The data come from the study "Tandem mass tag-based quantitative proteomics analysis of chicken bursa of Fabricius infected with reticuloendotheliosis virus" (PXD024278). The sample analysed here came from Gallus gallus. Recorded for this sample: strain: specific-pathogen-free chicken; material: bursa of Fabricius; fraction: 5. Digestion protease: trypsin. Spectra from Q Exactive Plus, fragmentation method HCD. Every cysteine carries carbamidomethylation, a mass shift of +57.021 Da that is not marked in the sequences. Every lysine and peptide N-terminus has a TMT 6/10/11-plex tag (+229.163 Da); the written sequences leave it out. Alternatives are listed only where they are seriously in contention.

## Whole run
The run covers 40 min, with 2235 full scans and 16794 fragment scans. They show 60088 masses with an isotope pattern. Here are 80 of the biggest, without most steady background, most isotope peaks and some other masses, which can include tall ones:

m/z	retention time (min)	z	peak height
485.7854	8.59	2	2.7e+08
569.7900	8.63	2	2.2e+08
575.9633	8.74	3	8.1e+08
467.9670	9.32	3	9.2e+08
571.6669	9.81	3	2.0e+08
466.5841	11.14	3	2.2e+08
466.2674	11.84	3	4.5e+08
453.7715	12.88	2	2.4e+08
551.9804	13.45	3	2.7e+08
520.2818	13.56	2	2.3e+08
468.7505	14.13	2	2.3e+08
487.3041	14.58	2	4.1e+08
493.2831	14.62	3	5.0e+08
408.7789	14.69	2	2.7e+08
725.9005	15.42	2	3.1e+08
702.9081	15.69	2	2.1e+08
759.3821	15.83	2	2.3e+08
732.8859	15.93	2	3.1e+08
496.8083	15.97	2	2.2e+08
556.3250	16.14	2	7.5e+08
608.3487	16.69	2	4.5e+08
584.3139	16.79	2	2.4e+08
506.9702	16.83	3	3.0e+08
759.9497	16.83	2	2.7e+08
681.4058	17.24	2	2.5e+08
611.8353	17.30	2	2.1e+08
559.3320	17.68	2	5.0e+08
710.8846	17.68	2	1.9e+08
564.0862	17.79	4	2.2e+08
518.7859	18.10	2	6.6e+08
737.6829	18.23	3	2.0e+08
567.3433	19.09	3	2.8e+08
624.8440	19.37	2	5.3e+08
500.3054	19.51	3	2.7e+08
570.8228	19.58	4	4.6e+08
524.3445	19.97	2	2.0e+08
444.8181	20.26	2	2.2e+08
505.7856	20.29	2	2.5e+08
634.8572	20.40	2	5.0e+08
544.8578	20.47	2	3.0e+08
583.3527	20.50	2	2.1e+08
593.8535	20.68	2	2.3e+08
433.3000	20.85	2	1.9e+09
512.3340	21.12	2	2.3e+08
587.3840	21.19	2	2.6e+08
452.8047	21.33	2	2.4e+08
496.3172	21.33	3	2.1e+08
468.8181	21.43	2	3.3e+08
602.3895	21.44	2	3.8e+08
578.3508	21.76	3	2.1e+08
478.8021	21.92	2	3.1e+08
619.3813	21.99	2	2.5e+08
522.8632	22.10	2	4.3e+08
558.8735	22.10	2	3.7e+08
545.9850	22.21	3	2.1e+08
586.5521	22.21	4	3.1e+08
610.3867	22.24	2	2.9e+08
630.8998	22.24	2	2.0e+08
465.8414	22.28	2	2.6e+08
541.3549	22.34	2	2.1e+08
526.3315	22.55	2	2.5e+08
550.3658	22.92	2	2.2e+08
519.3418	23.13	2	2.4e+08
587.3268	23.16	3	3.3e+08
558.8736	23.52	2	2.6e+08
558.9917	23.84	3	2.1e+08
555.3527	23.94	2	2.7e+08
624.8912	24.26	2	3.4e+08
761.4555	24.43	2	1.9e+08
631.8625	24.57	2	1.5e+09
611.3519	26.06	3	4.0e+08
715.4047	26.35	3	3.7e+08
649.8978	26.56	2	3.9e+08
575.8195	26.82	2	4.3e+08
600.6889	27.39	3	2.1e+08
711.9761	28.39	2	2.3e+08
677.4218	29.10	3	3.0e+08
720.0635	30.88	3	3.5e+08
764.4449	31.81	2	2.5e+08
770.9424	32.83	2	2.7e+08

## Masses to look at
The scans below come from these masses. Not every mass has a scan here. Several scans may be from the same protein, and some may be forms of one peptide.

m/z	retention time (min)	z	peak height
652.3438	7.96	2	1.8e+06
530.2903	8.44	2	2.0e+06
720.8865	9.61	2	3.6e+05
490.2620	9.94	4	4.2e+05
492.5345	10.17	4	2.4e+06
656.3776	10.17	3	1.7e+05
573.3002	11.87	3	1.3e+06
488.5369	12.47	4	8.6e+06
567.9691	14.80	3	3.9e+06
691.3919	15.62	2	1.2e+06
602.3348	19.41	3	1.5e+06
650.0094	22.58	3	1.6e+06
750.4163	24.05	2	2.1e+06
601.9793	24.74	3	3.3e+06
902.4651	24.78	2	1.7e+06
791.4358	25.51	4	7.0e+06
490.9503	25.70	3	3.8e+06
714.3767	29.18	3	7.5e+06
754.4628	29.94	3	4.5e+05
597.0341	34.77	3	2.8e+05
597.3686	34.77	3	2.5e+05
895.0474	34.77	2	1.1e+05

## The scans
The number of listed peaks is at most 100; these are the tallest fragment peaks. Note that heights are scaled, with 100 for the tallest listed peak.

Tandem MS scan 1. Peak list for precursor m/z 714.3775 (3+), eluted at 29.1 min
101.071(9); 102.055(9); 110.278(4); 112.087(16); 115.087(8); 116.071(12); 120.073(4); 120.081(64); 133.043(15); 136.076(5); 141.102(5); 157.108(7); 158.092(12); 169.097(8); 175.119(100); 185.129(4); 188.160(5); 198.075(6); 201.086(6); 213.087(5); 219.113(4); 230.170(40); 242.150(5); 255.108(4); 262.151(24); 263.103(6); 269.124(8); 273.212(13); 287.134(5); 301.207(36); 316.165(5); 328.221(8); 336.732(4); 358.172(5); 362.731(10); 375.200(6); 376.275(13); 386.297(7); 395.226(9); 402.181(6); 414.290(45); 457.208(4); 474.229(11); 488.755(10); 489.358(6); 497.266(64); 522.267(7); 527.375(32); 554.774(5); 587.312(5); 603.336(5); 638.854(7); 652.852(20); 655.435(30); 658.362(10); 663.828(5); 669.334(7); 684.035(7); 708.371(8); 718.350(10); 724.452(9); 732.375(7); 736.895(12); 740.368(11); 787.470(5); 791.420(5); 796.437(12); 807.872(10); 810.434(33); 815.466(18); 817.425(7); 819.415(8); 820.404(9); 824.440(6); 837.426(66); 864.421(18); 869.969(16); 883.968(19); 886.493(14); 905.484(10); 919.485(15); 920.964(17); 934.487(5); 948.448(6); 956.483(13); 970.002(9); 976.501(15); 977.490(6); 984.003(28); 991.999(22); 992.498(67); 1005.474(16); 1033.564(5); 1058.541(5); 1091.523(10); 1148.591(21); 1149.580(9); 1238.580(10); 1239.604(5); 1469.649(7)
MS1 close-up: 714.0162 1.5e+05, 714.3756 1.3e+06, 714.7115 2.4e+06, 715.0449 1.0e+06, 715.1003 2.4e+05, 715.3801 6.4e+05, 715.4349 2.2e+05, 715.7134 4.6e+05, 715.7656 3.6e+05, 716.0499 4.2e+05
Fragment annotation: imm. Q = 101.071; imm. E = 102.055; imm. R-NH3 = 112.087; imm. F = 120.081; imm. C(cam) = 133.043; int(PA-CO) = 141.102; y1-H2O = 157.108; y1-NH3 = 158.092; int(PA) = 169.097; y1 = 175.119; int(AE) = 201.086; int(AF) = 219.113; tag ion = 230.170; int(LQ) = 242.150; int(FD) = 263.103; a1 = 273.212; y2-NH3 = 287.134; b1 = 301.207; int(PAF) = 316.165; y3-NH3 = 358.172; y3 = 375.200; a2 = 386.297; int(LQC) = 402.181; b2 = 414.290; y8-NH3 2+ = 488.755; y8 2+ = 497.266; y4 = 522.267; b3 = 527.375; y9 2+ = 554.774; b9 2+ = 652.852; b4 = 655.435; y11 2+ = 663.828; y5 = 669.334; precursor-H2O 3+ = 708.371; b11 2+ = 736.895; y6 = 740.368; a5 = 787.470; y13 2+ = 807.872; b12 2+ = 810.434; b5 = 815.466; y7-H2O = 819.415; y7-NH3 = 820.404; y7 = 837.426; y14 2+ = 864.421; b13 2+ = 883.968; b6 = 886.493; b14 2+ = 919.485; y15 2+ = 920.964; y8-NH3 = 976.501; b15 2+ = 984.003; b7 = 1033.564; y9-NH3 = 1091.523; b8 = 1148.591; y10-NH3 = 1238.580; y12-NH3 = 1469.649
Possible identities:
1. AILQCAFDRPAFFAER (confidence 0.99)
Source protein: Annexin (ANXA7, A0A8V0ZHE1)

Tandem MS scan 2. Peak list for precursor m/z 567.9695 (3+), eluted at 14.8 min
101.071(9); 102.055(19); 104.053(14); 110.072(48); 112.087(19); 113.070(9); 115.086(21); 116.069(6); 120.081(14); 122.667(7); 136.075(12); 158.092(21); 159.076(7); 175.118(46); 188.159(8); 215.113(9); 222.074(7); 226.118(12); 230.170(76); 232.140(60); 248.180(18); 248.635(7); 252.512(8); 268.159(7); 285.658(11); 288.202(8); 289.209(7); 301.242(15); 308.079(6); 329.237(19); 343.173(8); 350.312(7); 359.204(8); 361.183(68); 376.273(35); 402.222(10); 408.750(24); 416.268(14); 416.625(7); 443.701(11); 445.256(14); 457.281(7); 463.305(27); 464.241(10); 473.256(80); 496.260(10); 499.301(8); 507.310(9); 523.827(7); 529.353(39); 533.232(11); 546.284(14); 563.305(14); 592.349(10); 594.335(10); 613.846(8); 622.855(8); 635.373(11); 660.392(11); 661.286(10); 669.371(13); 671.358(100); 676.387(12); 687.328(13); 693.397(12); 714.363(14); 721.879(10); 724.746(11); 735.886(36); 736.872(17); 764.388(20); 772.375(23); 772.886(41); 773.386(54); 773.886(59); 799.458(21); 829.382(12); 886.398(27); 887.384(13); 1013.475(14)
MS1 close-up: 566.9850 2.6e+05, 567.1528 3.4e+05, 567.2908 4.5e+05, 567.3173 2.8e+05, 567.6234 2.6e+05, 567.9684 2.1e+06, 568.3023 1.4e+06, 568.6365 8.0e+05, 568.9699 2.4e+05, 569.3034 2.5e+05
Fragment annotation: imm. Q = 101.071; imm. E = 102.055; imm. M = 104.053; imm. R-NH3 = 112.087; y1-NH3 = 158.092; y1 = 175.118; y2-NH3 = 215.113; tag ion = 230.170; y2 = 232.140; a1 = 301.242; b1 = 329.237; y3-H2O = 343.173; y3 = 361.183; b5 2+ = 408.750; b2 = 416.268; y8 2+ = 443.701; b6 2+ = 457.281; b3 = 529.353; y5 = 533.232; b9 2+ = 613.846; b4 = 660.392; y6 = 661.286; b10 2+ = 671.358; y12 2+ = 687.328; b11 2+ = 735.886; b12 2+ = 764.388; b5-NH3 = 799.458; y8 = 886.398
Possible identities:
1. VSLMRPQQGDEGR (confidence 0.99)
Source protein: Anthrax toxin receptor (ANTXR2, A0A8V0XIC1)

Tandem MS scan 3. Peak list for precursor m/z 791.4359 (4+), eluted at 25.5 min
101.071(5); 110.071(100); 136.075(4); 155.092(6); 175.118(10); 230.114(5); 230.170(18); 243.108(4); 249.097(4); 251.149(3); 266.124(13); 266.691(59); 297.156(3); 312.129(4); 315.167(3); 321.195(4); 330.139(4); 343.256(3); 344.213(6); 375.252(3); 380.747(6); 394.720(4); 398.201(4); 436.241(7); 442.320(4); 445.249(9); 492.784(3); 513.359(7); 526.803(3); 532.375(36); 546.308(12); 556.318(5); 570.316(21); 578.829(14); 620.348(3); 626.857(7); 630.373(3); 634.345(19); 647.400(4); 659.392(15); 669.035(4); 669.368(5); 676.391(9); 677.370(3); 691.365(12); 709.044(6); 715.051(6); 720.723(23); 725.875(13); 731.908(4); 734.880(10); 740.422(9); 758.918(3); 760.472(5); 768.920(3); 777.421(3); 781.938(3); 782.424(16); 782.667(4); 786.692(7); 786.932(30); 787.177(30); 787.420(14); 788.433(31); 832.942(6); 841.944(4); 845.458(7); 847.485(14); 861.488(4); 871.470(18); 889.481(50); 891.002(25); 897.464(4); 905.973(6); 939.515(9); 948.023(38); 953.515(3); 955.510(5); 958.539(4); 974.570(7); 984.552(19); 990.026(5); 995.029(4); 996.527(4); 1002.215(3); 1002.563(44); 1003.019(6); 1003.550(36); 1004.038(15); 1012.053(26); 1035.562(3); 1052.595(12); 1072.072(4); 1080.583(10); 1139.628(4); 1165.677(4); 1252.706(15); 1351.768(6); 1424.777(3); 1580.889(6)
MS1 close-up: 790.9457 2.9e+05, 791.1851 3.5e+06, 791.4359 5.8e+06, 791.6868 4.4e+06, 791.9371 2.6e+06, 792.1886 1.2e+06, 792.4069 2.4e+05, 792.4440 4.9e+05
Fragment annotation: imm. Q = 101.071; imm. H = 110.071; imm. Y = 136.075; y1 = 175.118; int(TQ) = 230.114; tag ion = 230.170; int(QN) = 243.108; int(LH) = 251.149; int(HQ) = 266.124; y2 2+ = 266.691; int(NSI-H2O) = 297.156; int(QNS-H2O) = 312.129; int(NSI) = 315.167; int(QNS) = 330.139; b1 = 344.213; y4 2+ = 380.747; y6 2+ = 526.803; y2 = 532.375; b3 = 546.308; b8 2+ = 570.316; y8 2+ = 626.857; y3-NH3 = 630.373; b9 2+ = 634.345; y3 = 647.400; b4 = 659.392; y9 2+ = 676.391; b10 2+ = 691.365; y16 3+ = 720.723; b11-H2O 2+ = 725.875; y10-NH3 2+ = 731.908; b11 2+ = 734.880; y10 2+ = 740.422; y11-H2O 2+ = 781.938; b12-H2O 2+ = 782.424; precursor-NH3 4+ = 786.932; precursor-NH3 4+ iso1 = 787.177; b5 = 788.433; b13-H2O 2+ = 832.942; b13 2+ = 841.944; y12 2+ = 847.485; a6 = 861.488; b6-H2O = 871.470; b6 = 889.481; y13 2+ = 891.002; b14-NH3 2+ = 897.464; b14 2+ = 905.973; y14-NH3 2+ = 939.515; y14 2+ = 948.023; b15 2+ = 955.510; a7 = 974.570; b7-H2O = 984.552; b16-H2O 2+ = 990.026; b7 = 1002.563; y15 2+ = 1012.053; y6-NH3 = 1035.562; y6 = 1052.595; y16-NH3 2+ = 1072.072; y16 2+ = 1080.583; b8 = 1139.628; y7 = 1165.677; y8 = 1252.706; y9 = 1351.768; y11 = 1580.889
Possible identities:
1. NTTLETLHQNSITQVSIYEIDKR selected as M+1 (confidence 0.99)
Source protein: Actin-related protein 2/3 complex subunit (ARPC1A, Q5ZJI7)

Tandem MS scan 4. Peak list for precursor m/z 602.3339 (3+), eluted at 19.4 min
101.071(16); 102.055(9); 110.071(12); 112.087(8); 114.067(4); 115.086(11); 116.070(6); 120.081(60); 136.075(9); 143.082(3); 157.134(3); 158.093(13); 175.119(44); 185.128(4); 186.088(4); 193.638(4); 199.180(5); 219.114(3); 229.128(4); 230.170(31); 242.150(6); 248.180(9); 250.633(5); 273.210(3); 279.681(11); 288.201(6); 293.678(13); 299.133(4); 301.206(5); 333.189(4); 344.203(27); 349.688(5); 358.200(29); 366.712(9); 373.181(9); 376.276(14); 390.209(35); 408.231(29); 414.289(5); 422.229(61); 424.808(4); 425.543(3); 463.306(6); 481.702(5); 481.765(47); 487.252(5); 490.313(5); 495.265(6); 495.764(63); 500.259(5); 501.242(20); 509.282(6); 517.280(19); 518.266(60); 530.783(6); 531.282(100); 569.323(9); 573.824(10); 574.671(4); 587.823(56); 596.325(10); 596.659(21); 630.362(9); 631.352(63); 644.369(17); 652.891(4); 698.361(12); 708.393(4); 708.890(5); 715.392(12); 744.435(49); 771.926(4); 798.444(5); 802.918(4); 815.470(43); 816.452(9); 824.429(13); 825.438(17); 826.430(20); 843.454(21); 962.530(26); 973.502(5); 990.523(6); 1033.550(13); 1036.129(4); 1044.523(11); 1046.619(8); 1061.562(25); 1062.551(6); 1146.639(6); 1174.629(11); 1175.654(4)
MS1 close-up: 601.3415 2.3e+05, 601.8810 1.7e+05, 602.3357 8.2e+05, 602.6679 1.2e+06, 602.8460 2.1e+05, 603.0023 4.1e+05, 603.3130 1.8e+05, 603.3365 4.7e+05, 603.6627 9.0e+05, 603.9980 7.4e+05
Fragment annotation: imm. Q = 101.071; imm. E = 102.055; imm. R-NH3 = 112.087; imm. F = 120.081; int(AL-CO) = 157.134; y1-NH3 = 158.093; y1 = 175.119; int(AL) = 185.128; int(QG) = 186.088; b1 2+ = 193.638; int(FA) = 219.114; y2-NH3 = 229.128; tag ion = 230.170; int(LQ) = 242.150; y5-H2O 2+ = 250.633; b3 2+ = 293.678; y3 = 333.189; b4-NH3 2+ = 349.688; b4 2+ = 358.200; y4-NH3 = 373.181; y4 = 390.209; b5 2+ = 422.229; b6-NH3 2+ = 487.252; b6 2+ = 495.764; y5-H2O = 500.259; y5-NH3 = 501.242; y5 = 518.266; b7 2+ = 531.282; b3-NH3 = 569.323; b8 2+ = 587.823; precursor-H2O 3+ = 596.325; precursor-NH3 3+ = 596.659; y6 = 631.352; b9 2+ = 644.369; b4-NH3 = 698.361; b10 2+ = 708.393; b10 2+ iso1 = 708.890; b4 = 715.392; y7 = 744.435; y8-NH3 = 798.444; y8 = 815.470; b5-H2O = 825.438; b5-NH3 = 826.430; b5 = 843.454; y9 = 962.530; b6-NH3 = 973.502; b6 = 990.523; b7-NH3 = 1044.523; b7 = 1061.562; a8 = 1146.639; b8 = 1174.629
Possible identities:
1. RAEEQFALLQGSAR (confidence 0.99)
Source protein: Huntingtin-interacting protein 1 (HIP1, A0A8V1AKR3)

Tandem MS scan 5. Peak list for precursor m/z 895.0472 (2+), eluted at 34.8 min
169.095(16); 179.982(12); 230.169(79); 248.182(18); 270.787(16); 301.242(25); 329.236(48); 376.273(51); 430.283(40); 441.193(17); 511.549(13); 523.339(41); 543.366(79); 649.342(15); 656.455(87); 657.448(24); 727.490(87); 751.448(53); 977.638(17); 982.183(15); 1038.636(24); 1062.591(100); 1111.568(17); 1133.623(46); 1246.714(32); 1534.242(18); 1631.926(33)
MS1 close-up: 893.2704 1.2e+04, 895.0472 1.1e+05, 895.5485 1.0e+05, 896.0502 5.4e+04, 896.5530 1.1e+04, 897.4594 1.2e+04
Fragment annotation: int(AP) = 169.095; tag ion = 230.169; a1 = 301.242; b1 = 329.236; y1 = 376.273; b2 = 430.283; int(PVN[+0.9840]E) = 441.193; y2 = 523.339; b3 = 543.366; b4 = 656.455; b5 = 727.490; y4 = 751.448; b8 = 1038.636; y7 = 1062.591; y8 = 1133.623; y9 = 1246.714
Possible identities:
1. VTLLAPVN[+0.9840]EVFK (confidence 0.99)
Source protein: Transforming growth factor-beta-induced protein ig-h3 (TGFBI, A0A8V0YG54)

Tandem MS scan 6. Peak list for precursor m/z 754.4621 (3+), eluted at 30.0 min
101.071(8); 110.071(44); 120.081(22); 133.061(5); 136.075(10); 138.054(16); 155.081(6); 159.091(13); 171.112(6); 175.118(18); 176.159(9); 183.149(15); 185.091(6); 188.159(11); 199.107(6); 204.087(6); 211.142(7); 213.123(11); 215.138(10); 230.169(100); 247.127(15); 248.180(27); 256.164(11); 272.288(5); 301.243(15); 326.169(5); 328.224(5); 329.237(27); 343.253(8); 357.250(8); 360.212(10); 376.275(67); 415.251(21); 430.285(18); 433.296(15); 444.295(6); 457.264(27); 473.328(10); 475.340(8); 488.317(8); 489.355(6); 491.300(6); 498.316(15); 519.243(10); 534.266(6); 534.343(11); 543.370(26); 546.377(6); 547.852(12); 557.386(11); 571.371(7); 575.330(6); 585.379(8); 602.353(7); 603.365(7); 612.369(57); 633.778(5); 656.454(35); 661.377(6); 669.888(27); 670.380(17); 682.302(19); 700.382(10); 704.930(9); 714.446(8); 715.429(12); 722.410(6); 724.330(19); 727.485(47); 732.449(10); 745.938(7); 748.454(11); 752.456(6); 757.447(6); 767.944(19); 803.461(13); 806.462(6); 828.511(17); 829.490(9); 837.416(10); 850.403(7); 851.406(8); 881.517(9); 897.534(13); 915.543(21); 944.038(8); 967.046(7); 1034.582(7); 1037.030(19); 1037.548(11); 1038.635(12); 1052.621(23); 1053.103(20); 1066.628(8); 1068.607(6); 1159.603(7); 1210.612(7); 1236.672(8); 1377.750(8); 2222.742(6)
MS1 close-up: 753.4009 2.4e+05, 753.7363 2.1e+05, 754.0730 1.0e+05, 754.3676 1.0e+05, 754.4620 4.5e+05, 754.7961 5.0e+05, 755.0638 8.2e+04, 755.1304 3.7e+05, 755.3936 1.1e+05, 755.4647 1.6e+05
Against scan 5, the neutral mass is about 472.28 Da heavier. Recurring here: scan 5's b1, b2, b3, b4, b5, b8 and y1.
Fragment annotation: imm. F = 120.081; tag ion = 230.169; a1 = 301.243; int(TLL) = 328.224; b1 = 329.237; y1 = 376.275; b2 = 430.285; y2 = 491.300; y4 2+ = 498.316; b3 = 543.370; y5 2+ = 547.852; y6-H2O 2+ = 603.365; y6 2+ = 612.369; b4 = 656.454; y7-NH3 2+ = 661.377; y7 2+ = 669.888; b5 = 727.485; precursor-H2O 3+ = 748.454; y9 2+ = 767.944; y10 2+ = 803.461; b8 = 1038.635
Possible identities:
1. VTLLAPVN[+0.9840]EVFKDK (confidence 0.99)
Source protein: Transforming growth factor-beta-induced protein ig-h3 (TGFBI, A0A8V0YG54)

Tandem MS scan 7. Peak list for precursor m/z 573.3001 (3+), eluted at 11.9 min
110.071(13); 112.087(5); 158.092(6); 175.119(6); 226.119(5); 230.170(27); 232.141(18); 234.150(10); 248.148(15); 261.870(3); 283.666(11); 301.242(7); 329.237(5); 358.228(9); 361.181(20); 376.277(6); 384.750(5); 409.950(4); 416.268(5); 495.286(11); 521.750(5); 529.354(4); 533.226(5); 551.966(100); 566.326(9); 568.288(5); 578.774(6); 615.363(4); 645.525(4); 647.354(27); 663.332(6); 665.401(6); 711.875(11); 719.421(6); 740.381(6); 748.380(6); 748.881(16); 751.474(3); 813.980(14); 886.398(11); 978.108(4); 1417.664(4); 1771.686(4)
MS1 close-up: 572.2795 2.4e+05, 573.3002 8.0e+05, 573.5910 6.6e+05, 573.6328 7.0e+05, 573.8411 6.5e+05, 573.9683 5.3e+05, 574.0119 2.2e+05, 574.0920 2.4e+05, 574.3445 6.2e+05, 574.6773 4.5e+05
Compared with scan 2, this peptide measures about 15.99 Da heavier. Shared peaks include scan 2's b1, b2, b3, y1, y2, y3, y5 and y8.
Fragment annotation: imm. R-NH3 = 112.087; y1-NH3 = 158.092; y1 = 175.119; tag ion = 230.170; y2 = 232.141; a1 = 301.242; b1 = 329.237; y3 = 361.181; b2 = 416.268; y9 2+ = 521.750; b3 = 529.354; y5 = 533.226; precursor-CH4SO 3+ = 551.966; y8 = 886.398
Possible identities:
1. VSLM[+15.9949]RPQQGDEGR (confidence 0.99)
Source protein: Anthrax toxin receptor (ANTXR2, A0A8V0XIC1)

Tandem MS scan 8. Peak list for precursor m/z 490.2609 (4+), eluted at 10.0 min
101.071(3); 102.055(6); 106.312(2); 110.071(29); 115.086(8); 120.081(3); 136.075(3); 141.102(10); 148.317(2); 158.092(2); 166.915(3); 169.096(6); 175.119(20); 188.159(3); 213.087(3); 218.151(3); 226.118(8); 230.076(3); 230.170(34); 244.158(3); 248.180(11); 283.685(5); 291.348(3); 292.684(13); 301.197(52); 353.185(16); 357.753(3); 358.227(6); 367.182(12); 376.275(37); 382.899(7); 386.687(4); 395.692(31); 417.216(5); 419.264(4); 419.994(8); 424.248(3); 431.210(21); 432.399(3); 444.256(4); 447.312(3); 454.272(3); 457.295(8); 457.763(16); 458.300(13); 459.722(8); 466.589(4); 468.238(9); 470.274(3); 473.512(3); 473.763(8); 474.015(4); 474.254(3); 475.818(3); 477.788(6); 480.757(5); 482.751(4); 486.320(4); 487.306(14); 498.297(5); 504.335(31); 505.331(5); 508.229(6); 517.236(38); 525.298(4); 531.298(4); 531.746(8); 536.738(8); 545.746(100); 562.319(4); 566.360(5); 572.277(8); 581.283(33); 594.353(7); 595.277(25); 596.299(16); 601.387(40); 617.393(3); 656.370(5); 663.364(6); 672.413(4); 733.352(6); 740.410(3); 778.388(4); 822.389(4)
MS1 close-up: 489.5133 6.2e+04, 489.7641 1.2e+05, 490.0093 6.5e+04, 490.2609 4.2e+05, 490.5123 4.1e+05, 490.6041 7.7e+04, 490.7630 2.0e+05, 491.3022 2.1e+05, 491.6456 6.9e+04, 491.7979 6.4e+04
Fragment annotation: imm. Q = 101.071; imm. H = 110.071; int(PA-CO) = 141.102; int(PA) = 169.096; int(PQ) = 226.118; int(GGD) = 230.076; tag ion = 230.170; y2-NH3 2+ = 244.158; y3-NH3 2+ = 292.684; y3 2+ = 301.197; b5 2+ = 367.182; y1 = 376.275; b6-H2O 2+ = 386.687; b6 2+ = 395.692; b2 = 424.248; b7 2+ = 431.210; b8 2+ = 459.722; y2-H2O = 486.320; y2-NH3 = 487.306; y2 = 504.335; b9-H2O 2+ = 508.229; b9 2+ = 517.236; b10-H2O 2+ = 536.738; b10 2+ = 545.746; b11 2+ = 595.277; b4 = 596.299; y3 = 601.387; b5 = 733.352
Possible identities:
1. HGGDHGAGDGVPAPQK (confidence 0.99)
Source protein: ubiquitinyl hydrolase 1 (A0A8V1ALD4)

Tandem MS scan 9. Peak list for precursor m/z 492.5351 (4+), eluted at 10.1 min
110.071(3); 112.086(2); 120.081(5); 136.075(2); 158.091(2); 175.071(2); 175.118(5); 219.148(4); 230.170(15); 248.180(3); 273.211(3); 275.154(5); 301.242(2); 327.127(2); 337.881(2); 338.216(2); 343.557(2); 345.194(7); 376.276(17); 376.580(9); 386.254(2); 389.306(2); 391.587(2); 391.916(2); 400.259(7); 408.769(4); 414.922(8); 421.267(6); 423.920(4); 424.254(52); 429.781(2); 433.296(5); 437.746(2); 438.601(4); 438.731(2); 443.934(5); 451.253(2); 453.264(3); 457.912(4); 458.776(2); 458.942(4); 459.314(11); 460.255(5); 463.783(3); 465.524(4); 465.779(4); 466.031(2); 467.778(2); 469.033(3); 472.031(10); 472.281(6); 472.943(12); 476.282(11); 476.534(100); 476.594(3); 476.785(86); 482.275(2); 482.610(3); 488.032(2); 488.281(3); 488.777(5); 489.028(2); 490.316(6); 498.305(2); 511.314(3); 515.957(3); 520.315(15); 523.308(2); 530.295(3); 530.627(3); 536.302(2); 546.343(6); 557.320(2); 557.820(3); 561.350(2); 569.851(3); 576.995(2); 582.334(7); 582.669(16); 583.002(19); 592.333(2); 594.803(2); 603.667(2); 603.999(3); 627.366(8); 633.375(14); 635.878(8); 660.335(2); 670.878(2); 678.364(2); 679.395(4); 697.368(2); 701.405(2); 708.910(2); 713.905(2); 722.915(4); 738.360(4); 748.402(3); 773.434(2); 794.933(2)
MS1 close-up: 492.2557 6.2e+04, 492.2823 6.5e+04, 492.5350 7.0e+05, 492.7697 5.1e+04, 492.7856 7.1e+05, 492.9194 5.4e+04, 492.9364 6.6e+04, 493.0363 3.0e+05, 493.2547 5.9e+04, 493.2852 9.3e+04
Fragment annotation: imm. R-NH3 = 112.086; tag ion = 230.170; b1 = 345.194; y1 = 376.276; b3-NH3 2+ = 421.267; b7 3+ = 424.254; b3 2+ = 429.781; b8 3+ = 453.264; y2-CH4SO = 459.314; precursor-CH4SO 4+ = 476.534; precursor-CH4SO 4+ iso1 = 476.785; b9 3+ = 482.275; b9 3+ iso1 = 482.610; precursor-H2O 4+ = 488.032; precursor-NH3 4+ = 488.281; b5-NH3 2+ = 520.315; y2 = 523.308; y3-CH4SO = 546.343; b6-NH3 2+ = 569.851; y3-H2O = 592.333; b7-NH3 2+ = 627.366; y4-CH4SO = 633.375; b7 2+ = 635.878; b8-NH3 2+ = 670.878; b8 2+ = 679.395; y4 = 697.368; b9-H2O 2+ = 713.905; b9 2+ = 722.915; y5-CH4SO = 748.402
Possible identities:
1. DKRPTVDSSM[+15.9949]K (confidence 0.90)
Source protein: Transforming growth factor-beta-induced protein ig-h3 (TGFBI, A0A8V0YG54)

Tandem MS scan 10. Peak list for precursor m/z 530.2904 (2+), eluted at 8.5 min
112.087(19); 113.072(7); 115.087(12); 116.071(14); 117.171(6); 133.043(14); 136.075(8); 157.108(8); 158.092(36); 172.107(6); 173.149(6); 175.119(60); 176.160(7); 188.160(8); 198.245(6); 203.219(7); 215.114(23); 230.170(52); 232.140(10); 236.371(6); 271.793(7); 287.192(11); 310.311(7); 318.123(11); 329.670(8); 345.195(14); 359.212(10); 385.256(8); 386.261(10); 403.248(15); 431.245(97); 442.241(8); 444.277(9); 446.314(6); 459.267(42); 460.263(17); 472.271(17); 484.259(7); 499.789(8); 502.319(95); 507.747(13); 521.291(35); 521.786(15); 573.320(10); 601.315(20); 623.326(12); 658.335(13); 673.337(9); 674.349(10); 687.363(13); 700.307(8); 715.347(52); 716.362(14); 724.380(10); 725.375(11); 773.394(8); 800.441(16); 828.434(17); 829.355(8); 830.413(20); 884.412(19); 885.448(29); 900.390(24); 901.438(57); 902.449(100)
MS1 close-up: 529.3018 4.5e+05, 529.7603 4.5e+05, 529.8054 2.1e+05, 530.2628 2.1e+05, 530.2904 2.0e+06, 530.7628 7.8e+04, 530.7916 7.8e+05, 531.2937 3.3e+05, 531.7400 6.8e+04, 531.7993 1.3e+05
Fragment annotation: imm. R-NH3 = 112.087; y1-H2O = 157.108; y1-NH3 = 158.092; y1 = 175.119; y2-NH3 = 215.114; tag ion = 230.170; y2 = 232.140; b1 = 287.192; y5-NH3 = 442.241; a3 = 444.277; y5 = 459.267; b3 = 472.271; precursor-H2O 2+ = 521.291; precursor-NH3 2+ = 521.786; a4 = 573.320; b4 = 601.315; b5 = 658.335; a6 = 687.363; b6 = 715.347; y7 = 716.362; y8 = 773.394; a7 = 800.441; b7 = 828.434; b8 = 885.448
Possible identities:
1. GGQEGGLGR (confidence 0.99)
Source protein: Zinc finger protein AEBP2 (AEBP2, A0A1D5PMP0)

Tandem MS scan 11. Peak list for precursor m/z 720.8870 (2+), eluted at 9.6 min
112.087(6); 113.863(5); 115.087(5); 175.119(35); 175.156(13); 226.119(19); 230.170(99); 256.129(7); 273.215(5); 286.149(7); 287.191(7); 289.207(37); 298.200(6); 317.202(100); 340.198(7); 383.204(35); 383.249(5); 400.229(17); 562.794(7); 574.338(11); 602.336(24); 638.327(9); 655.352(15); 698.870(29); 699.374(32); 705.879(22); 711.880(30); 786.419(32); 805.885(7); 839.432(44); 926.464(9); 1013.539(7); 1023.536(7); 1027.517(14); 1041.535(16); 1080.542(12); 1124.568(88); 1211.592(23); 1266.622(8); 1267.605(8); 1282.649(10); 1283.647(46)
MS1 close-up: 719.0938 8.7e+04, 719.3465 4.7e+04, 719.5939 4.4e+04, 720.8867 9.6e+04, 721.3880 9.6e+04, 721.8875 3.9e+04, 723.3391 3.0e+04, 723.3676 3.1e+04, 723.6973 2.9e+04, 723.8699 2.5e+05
Fragment annotation: imm. R-NH3 = 112.087; y1 = 175.119; int(PQ) = 226.119; tag ion = 230.170; int(PGT) = 256.129; y2-NH3 = 286.149; a1 = 289.207; b1 = 317.202; y3-NH3 = 383.204; y3 = 400.229; y11 2+ = 562.794; a4 = 574.338; b4 = 602.336; y6-NH3 = 638.327; y6 = 655.352; b5 = 699.374; precursor-H2O 2+ = 711.880; b6 = 786.419; y8 = 839.432; y9 = 926.464; a9 = 1013.539; b9-H2O = 1023.536; y10 = 1027.517; b9 = 1041.535; y11 = 1124.568
Possible identities:
1. SPTSPSPGTPQR (confidence 0.99)
Source protein: ubiquitinyl hydrolase 1 (A0A8V1ALD4)

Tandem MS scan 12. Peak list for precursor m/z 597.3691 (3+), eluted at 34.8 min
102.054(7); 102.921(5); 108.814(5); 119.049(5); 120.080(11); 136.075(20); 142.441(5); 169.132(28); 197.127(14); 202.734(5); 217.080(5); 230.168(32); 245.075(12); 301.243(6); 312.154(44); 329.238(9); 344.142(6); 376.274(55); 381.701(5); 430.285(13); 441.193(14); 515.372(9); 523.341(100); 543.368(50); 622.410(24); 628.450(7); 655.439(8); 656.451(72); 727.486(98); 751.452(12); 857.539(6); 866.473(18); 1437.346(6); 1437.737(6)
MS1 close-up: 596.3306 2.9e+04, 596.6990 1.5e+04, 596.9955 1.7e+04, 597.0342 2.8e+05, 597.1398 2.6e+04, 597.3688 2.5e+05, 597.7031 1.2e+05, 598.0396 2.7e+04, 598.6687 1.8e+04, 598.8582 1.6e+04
Fragment annotation: imm. E = 102.054; imm. F = 120.080; int(PV-CO) = 169.132; int(PV) = 197.127; int(N[+0.9840]E-CO) = 217.080; tag ion = 230.168; int(N[+0.9840]E) = 245.075; a1 = 301.243; int(PVN[+0.9840]) = 312.154; b1 = 329.238; int(VN[+0.9840]E) = 344.142; y1 = 376.274; b2 = 430.285; int(PVN[+0.9840]E) = 441.193; a3 = 515.372; y2 = 523.341; b3 = 543.368; y3 = 622.410; b4 = 656.451; b5 = 727.486; y4 = 751.452; y5 = 866.473
Possible identities:
1. VTLLAPVN[+0.9840]EVFK selected as M+1 (confidence 0.90)
Source protein: Transforming growth factor-beta-induced protein ig-h3 (TGFBI, A0A8V0YG54)

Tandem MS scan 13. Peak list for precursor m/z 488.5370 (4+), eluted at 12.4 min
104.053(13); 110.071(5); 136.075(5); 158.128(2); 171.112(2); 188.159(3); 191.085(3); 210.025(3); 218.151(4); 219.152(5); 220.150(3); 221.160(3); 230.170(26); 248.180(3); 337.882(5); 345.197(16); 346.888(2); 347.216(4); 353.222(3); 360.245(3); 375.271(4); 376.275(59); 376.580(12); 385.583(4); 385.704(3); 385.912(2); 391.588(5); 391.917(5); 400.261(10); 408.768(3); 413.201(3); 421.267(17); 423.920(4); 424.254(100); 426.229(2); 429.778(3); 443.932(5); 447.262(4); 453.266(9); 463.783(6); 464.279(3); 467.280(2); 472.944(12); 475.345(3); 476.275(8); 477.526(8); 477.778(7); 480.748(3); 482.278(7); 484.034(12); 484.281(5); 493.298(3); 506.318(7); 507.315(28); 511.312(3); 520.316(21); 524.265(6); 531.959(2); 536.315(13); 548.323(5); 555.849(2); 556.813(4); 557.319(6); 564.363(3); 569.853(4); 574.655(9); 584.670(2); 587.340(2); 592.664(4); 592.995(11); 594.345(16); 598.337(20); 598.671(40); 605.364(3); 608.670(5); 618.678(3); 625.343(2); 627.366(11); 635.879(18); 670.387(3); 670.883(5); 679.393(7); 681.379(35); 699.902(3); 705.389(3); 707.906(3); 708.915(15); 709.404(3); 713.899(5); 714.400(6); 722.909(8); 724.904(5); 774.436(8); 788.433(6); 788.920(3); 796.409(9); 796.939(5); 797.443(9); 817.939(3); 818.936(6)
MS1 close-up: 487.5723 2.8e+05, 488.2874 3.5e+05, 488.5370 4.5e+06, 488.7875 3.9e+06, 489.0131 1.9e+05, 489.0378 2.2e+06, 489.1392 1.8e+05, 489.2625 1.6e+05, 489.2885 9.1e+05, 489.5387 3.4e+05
Relative to scan 9, this peptide measures about 15.99 Da lighter. The peaks in common include that scan's b3 2+, b7 2+, b7 3+, b8 2+, b8 3+, b9 2+, b9 3+ and y1. Shifted by that mass: that scan's y2 to 507.315, y4 to 681.379.
Fragment annotation: imm. M = 104.053; tag ion = 230.170; b1 = 345.197; y1 = 376.275; b6 3+ = 385.912; int(PTVD) = 413.201; b3-NH3 2+ = 421.267; b7 3+ = 424.254; b3 2+ = 429.778; b8 3+ = 453.266; b9 3+ = 482.278; precursor-H2O 4+ = 484.034; precursor-NH3 4+ = 484.281; y2 = 507.315; b5-NH3 2+ = 520.316; y10 3+ = 536.315; b6-NH3 2+ = 569.853; y3 = 594.345; y9 2+ = 625.343; b7-NH3 2+ = 627.366; b7 2+ = 635.879; b8-H2O 2+ = 670.387; b8-NH3 2+ = 670.883; b8 2+ = 679.393; y4 = 681.379; b9-H2O 2+ = 713.899; b9-NH3 2+ = 714.400; b9 2+ = 722.909; b10 2+ = 788.433; y5 = 796.409
Possible identities:
1. DKRPTVDSSMK (confidence 0.99)
Source protein: Transforming growth factor-beta-induced protein ig-h3 (TGFBI, A0A8V0YG54)

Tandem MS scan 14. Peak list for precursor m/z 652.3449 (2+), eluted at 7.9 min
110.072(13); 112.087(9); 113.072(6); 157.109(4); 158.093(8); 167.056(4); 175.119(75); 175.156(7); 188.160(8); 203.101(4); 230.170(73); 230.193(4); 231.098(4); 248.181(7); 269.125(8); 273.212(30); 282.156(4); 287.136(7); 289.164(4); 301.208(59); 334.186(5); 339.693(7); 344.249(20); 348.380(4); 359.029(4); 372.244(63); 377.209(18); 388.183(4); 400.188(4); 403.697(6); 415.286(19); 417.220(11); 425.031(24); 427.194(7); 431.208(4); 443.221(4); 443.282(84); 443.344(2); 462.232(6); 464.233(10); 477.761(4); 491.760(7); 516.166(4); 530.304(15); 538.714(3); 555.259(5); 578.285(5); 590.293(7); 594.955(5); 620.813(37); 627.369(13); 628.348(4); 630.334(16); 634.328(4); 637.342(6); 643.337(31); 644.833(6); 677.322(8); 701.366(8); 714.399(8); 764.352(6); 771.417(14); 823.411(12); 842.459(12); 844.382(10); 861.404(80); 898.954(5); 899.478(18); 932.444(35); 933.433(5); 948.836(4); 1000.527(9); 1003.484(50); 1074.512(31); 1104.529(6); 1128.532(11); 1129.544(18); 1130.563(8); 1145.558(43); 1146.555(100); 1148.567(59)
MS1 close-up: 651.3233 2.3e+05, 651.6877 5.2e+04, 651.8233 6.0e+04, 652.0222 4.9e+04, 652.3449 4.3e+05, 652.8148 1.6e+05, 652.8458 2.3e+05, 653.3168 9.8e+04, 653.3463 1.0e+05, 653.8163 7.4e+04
Fragment annotation: imm. R-NH3 = 112.087; y1-H2O = 157.109; y1-NH3 = 158.093; y1 = 175.119; int(TE-CO) = 203.101; tag ion = 230.170; int(TE) = 231.098; a1 = 273.212; y2-NH3 = 287.136; b1 = 301.208; a2 = 344.249; b2 = 372.244; y3-NH3 = 388.183; a3 = 415.286; y9 2+ = 431.208; b3 = 443.282; y4 = 462.232; y6 = 590.293; b5 = 627.369; precursor-H2O 2+ = 643.337; y7 = 677.322; b6 = 714.399; y8 = 764.352; b7 = 771.417; b8 = 842.459; y9-NH3 = 844.382; y9 = 861.404; b9 = 899.478; y10 = 932.444; b10 = 1000.527; y11 = 1003.484
Possible identities:
1. AAAPSSGAGTER (confidence 0.99)
Source protein: ubiquitinyl hydrolase 1 (A0A8V1ALD4)

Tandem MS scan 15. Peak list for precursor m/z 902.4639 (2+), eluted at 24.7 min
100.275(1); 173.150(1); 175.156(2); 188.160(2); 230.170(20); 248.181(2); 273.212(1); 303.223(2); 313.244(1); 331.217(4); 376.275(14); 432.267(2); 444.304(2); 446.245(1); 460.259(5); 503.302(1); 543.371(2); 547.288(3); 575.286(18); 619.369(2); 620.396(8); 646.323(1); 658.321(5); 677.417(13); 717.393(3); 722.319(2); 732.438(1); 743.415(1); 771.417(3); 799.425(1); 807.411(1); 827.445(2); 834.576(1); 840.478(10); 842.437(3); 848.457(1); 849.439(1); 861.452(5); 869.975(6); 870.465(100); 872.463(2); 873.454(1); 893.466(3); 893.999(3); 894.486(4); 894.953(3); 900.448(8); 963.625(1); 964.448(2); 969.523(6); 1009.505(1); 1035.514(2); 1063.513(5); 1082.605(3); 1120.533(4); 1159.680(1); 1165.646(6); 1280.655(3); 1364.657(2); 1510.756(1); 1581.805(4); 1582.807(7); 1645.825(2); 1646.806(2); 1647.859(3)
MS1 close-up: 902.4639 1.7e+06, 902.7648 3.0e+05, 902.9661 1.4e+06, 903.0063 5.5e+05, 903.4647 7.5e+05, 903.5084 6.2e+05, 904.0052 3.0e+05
Fragment annotation: tag ion = 230.170; a1 = 303.223; b1 = 331.217; y1 = 376.275; a2 = 432.267; b2 = 460.259; a3 = 547.288; b3 = 575.286; y3 = 620.396; b4-CH4SO = 658.321; y4 = 677.417; b4 = 722.319; y5 = 840.478; precursor-CH4SO 2+ = 870.465; precursor-H2O 2+ = 893.466; b6-CH4SO = 900.448; b6 = 964.448; y6 = 969.523; b7-CH4SO = 1063.513; y7 = 1082.605; b8-CH4SO = 1120.533; y8-CH4SO = 1165.646; b10-CH4SO = 1364.657
Possible identities:
1. TEDM[+15.9949]IEYGPFK (confidence 0.99)
Source protein: Dolichyl-diphosphooligosaccharide--protein glycosyltransferase subunit 1 (A0A8V1AFT8)

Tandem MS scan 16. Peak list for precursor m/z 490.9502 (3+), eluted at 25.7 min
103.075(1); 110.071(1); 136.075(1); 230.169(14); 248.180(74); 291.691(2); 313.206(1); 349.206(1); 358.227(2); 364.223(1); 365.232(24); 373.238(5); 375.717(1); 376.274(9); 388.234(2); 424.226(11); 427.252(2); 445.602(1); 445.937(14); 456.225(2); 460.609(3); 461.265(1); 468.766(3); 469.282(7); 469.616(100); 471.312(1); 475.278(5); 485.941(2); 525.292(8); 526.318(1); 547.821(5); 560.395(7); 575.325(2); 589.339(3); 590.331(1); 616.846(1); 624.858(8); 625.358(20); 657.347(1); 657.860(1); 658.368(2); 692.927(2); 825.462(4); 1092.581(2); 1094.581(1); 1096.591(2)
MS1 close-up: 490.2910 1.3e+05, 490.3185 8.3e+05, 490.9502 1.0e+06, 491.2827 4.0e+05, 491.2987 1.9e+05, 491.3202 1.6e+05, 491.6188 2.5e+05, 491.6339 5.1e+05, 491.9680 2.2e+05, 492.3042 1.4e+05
Fragment annotation: tag ion = 230.169; y4 2+ = 349.206; y5-H2O 2+ = 375.717; y1 = 376.274; b2-CH4SO = 427.252; precursor-CH4SO 3+ = 469.616; b3-CH4SO = 526.318; y8 2+ = 547.821; y3 = 560.395
Possible identities:
1. M[+15.9949]NVLADALK, carrying a sodium ion in place of a proton (+21.982 Da) at an undetermined site (confidence 0.35)
Source protein: Small ribosomal subunit protein uS8 (RPS15A, A0A3Q3A7P6), if the peptide is right

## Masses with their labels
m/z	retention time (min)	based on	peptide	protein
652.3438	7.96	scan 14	AAAPSSGAGTER	ubiquitinyl hydrolase 1 (A0A8V1ALD4)
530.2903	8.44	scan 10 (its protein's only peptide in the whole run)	GGQEGGLGR	AEBP2 (rests on one peptide)
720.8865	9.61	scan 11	SPTSPSPGTPQR	ubiquitinyl hydrolase 1 (A0A8V1ALD4)
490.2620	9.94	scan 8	HGGDHGAGDGVPAPQK	ubiquitinyl hydrolase 1 (A0A8V1ALD4)
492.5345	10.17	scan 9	DKRPTVDSSM[+15.9949]K	TGFBI
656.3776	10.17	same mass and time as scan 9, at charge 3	DKRPTVDSSM[+15.9949]K	TGFBI
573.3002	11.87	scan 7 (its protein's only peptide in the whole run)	VSLM[+15.9949]RPQQGDEGR	ANTXR2 (rests on one peptide)
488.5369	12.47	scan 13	DKRPTVDSSMK	TGFBI
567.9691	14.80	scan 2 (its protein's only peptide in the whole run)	VSLMRPQQGDEGR	ANTXR2 (rests on one peptide)
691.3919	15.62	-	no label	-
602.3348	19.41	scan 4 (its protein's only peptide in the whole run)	RAEEQFALLQGSAR	HIP1 (rests on one peptide)
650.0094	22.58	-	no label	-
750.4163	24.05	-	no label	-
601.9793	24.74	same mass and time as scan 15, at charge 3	TEDM[+15.9949]IEYGPFK	Dolichyl-diphosphooligosaccharide--protein glycosyltransferase subunit 1 (A0A8V1AFT8)
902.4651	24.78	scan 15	TEDM[+15.9949]IEYGPFK	Dolichyl-diphosphooligosaccharide--protein glycosyltransferase subunit 1 (A0A8V1AFT8)
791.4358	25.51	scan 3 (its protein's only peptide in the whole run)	NTTLETLHQNSITQVSIYEIDKR selected as M+1	ARPC1A (rests on one peptide)
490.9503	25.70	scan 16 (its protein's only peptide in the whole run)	M[+15.9949]NVLADALK and a sodium ion in place of a proton (+21.982 Da), position not fixed by the fragments (only a guess)	RPS15A, if the peptide is right (rests on one peptide)
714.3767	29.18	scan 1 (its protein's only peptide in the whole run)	AILQCAFDRPAFFAER	ANXA7 (rests on one peptide)
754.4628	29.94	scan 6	VTLLAPVN[+0.9840]EVFKDK	TGFBI
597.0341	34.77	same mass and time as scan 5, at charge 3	VTLLAPVN[+0.9840]EVFK	TGFBI
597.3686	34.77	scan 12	VTLLAPVN[+0.9840]EVFK selected as M+1	TGFBI
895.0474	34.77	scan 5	VTLLAPVN[+0.9840]EVFK	TGFBI

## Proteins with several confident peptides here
- Scans 5, 6, 9, 12 and 13: 3 peptides of Transforming growth factor-beta-induced protein ig-h3 (TGFBI, A0A8V0YG54). These scans cover residues 422-444 of its 700 residues.
- Scans 8, 11 and 14: 3 peptides of ubiquitinyl hydrolase 1 (A0A8V1ALD4). These scans cover residues 89-104, 570-581 and 909-920 of its 1020 residues.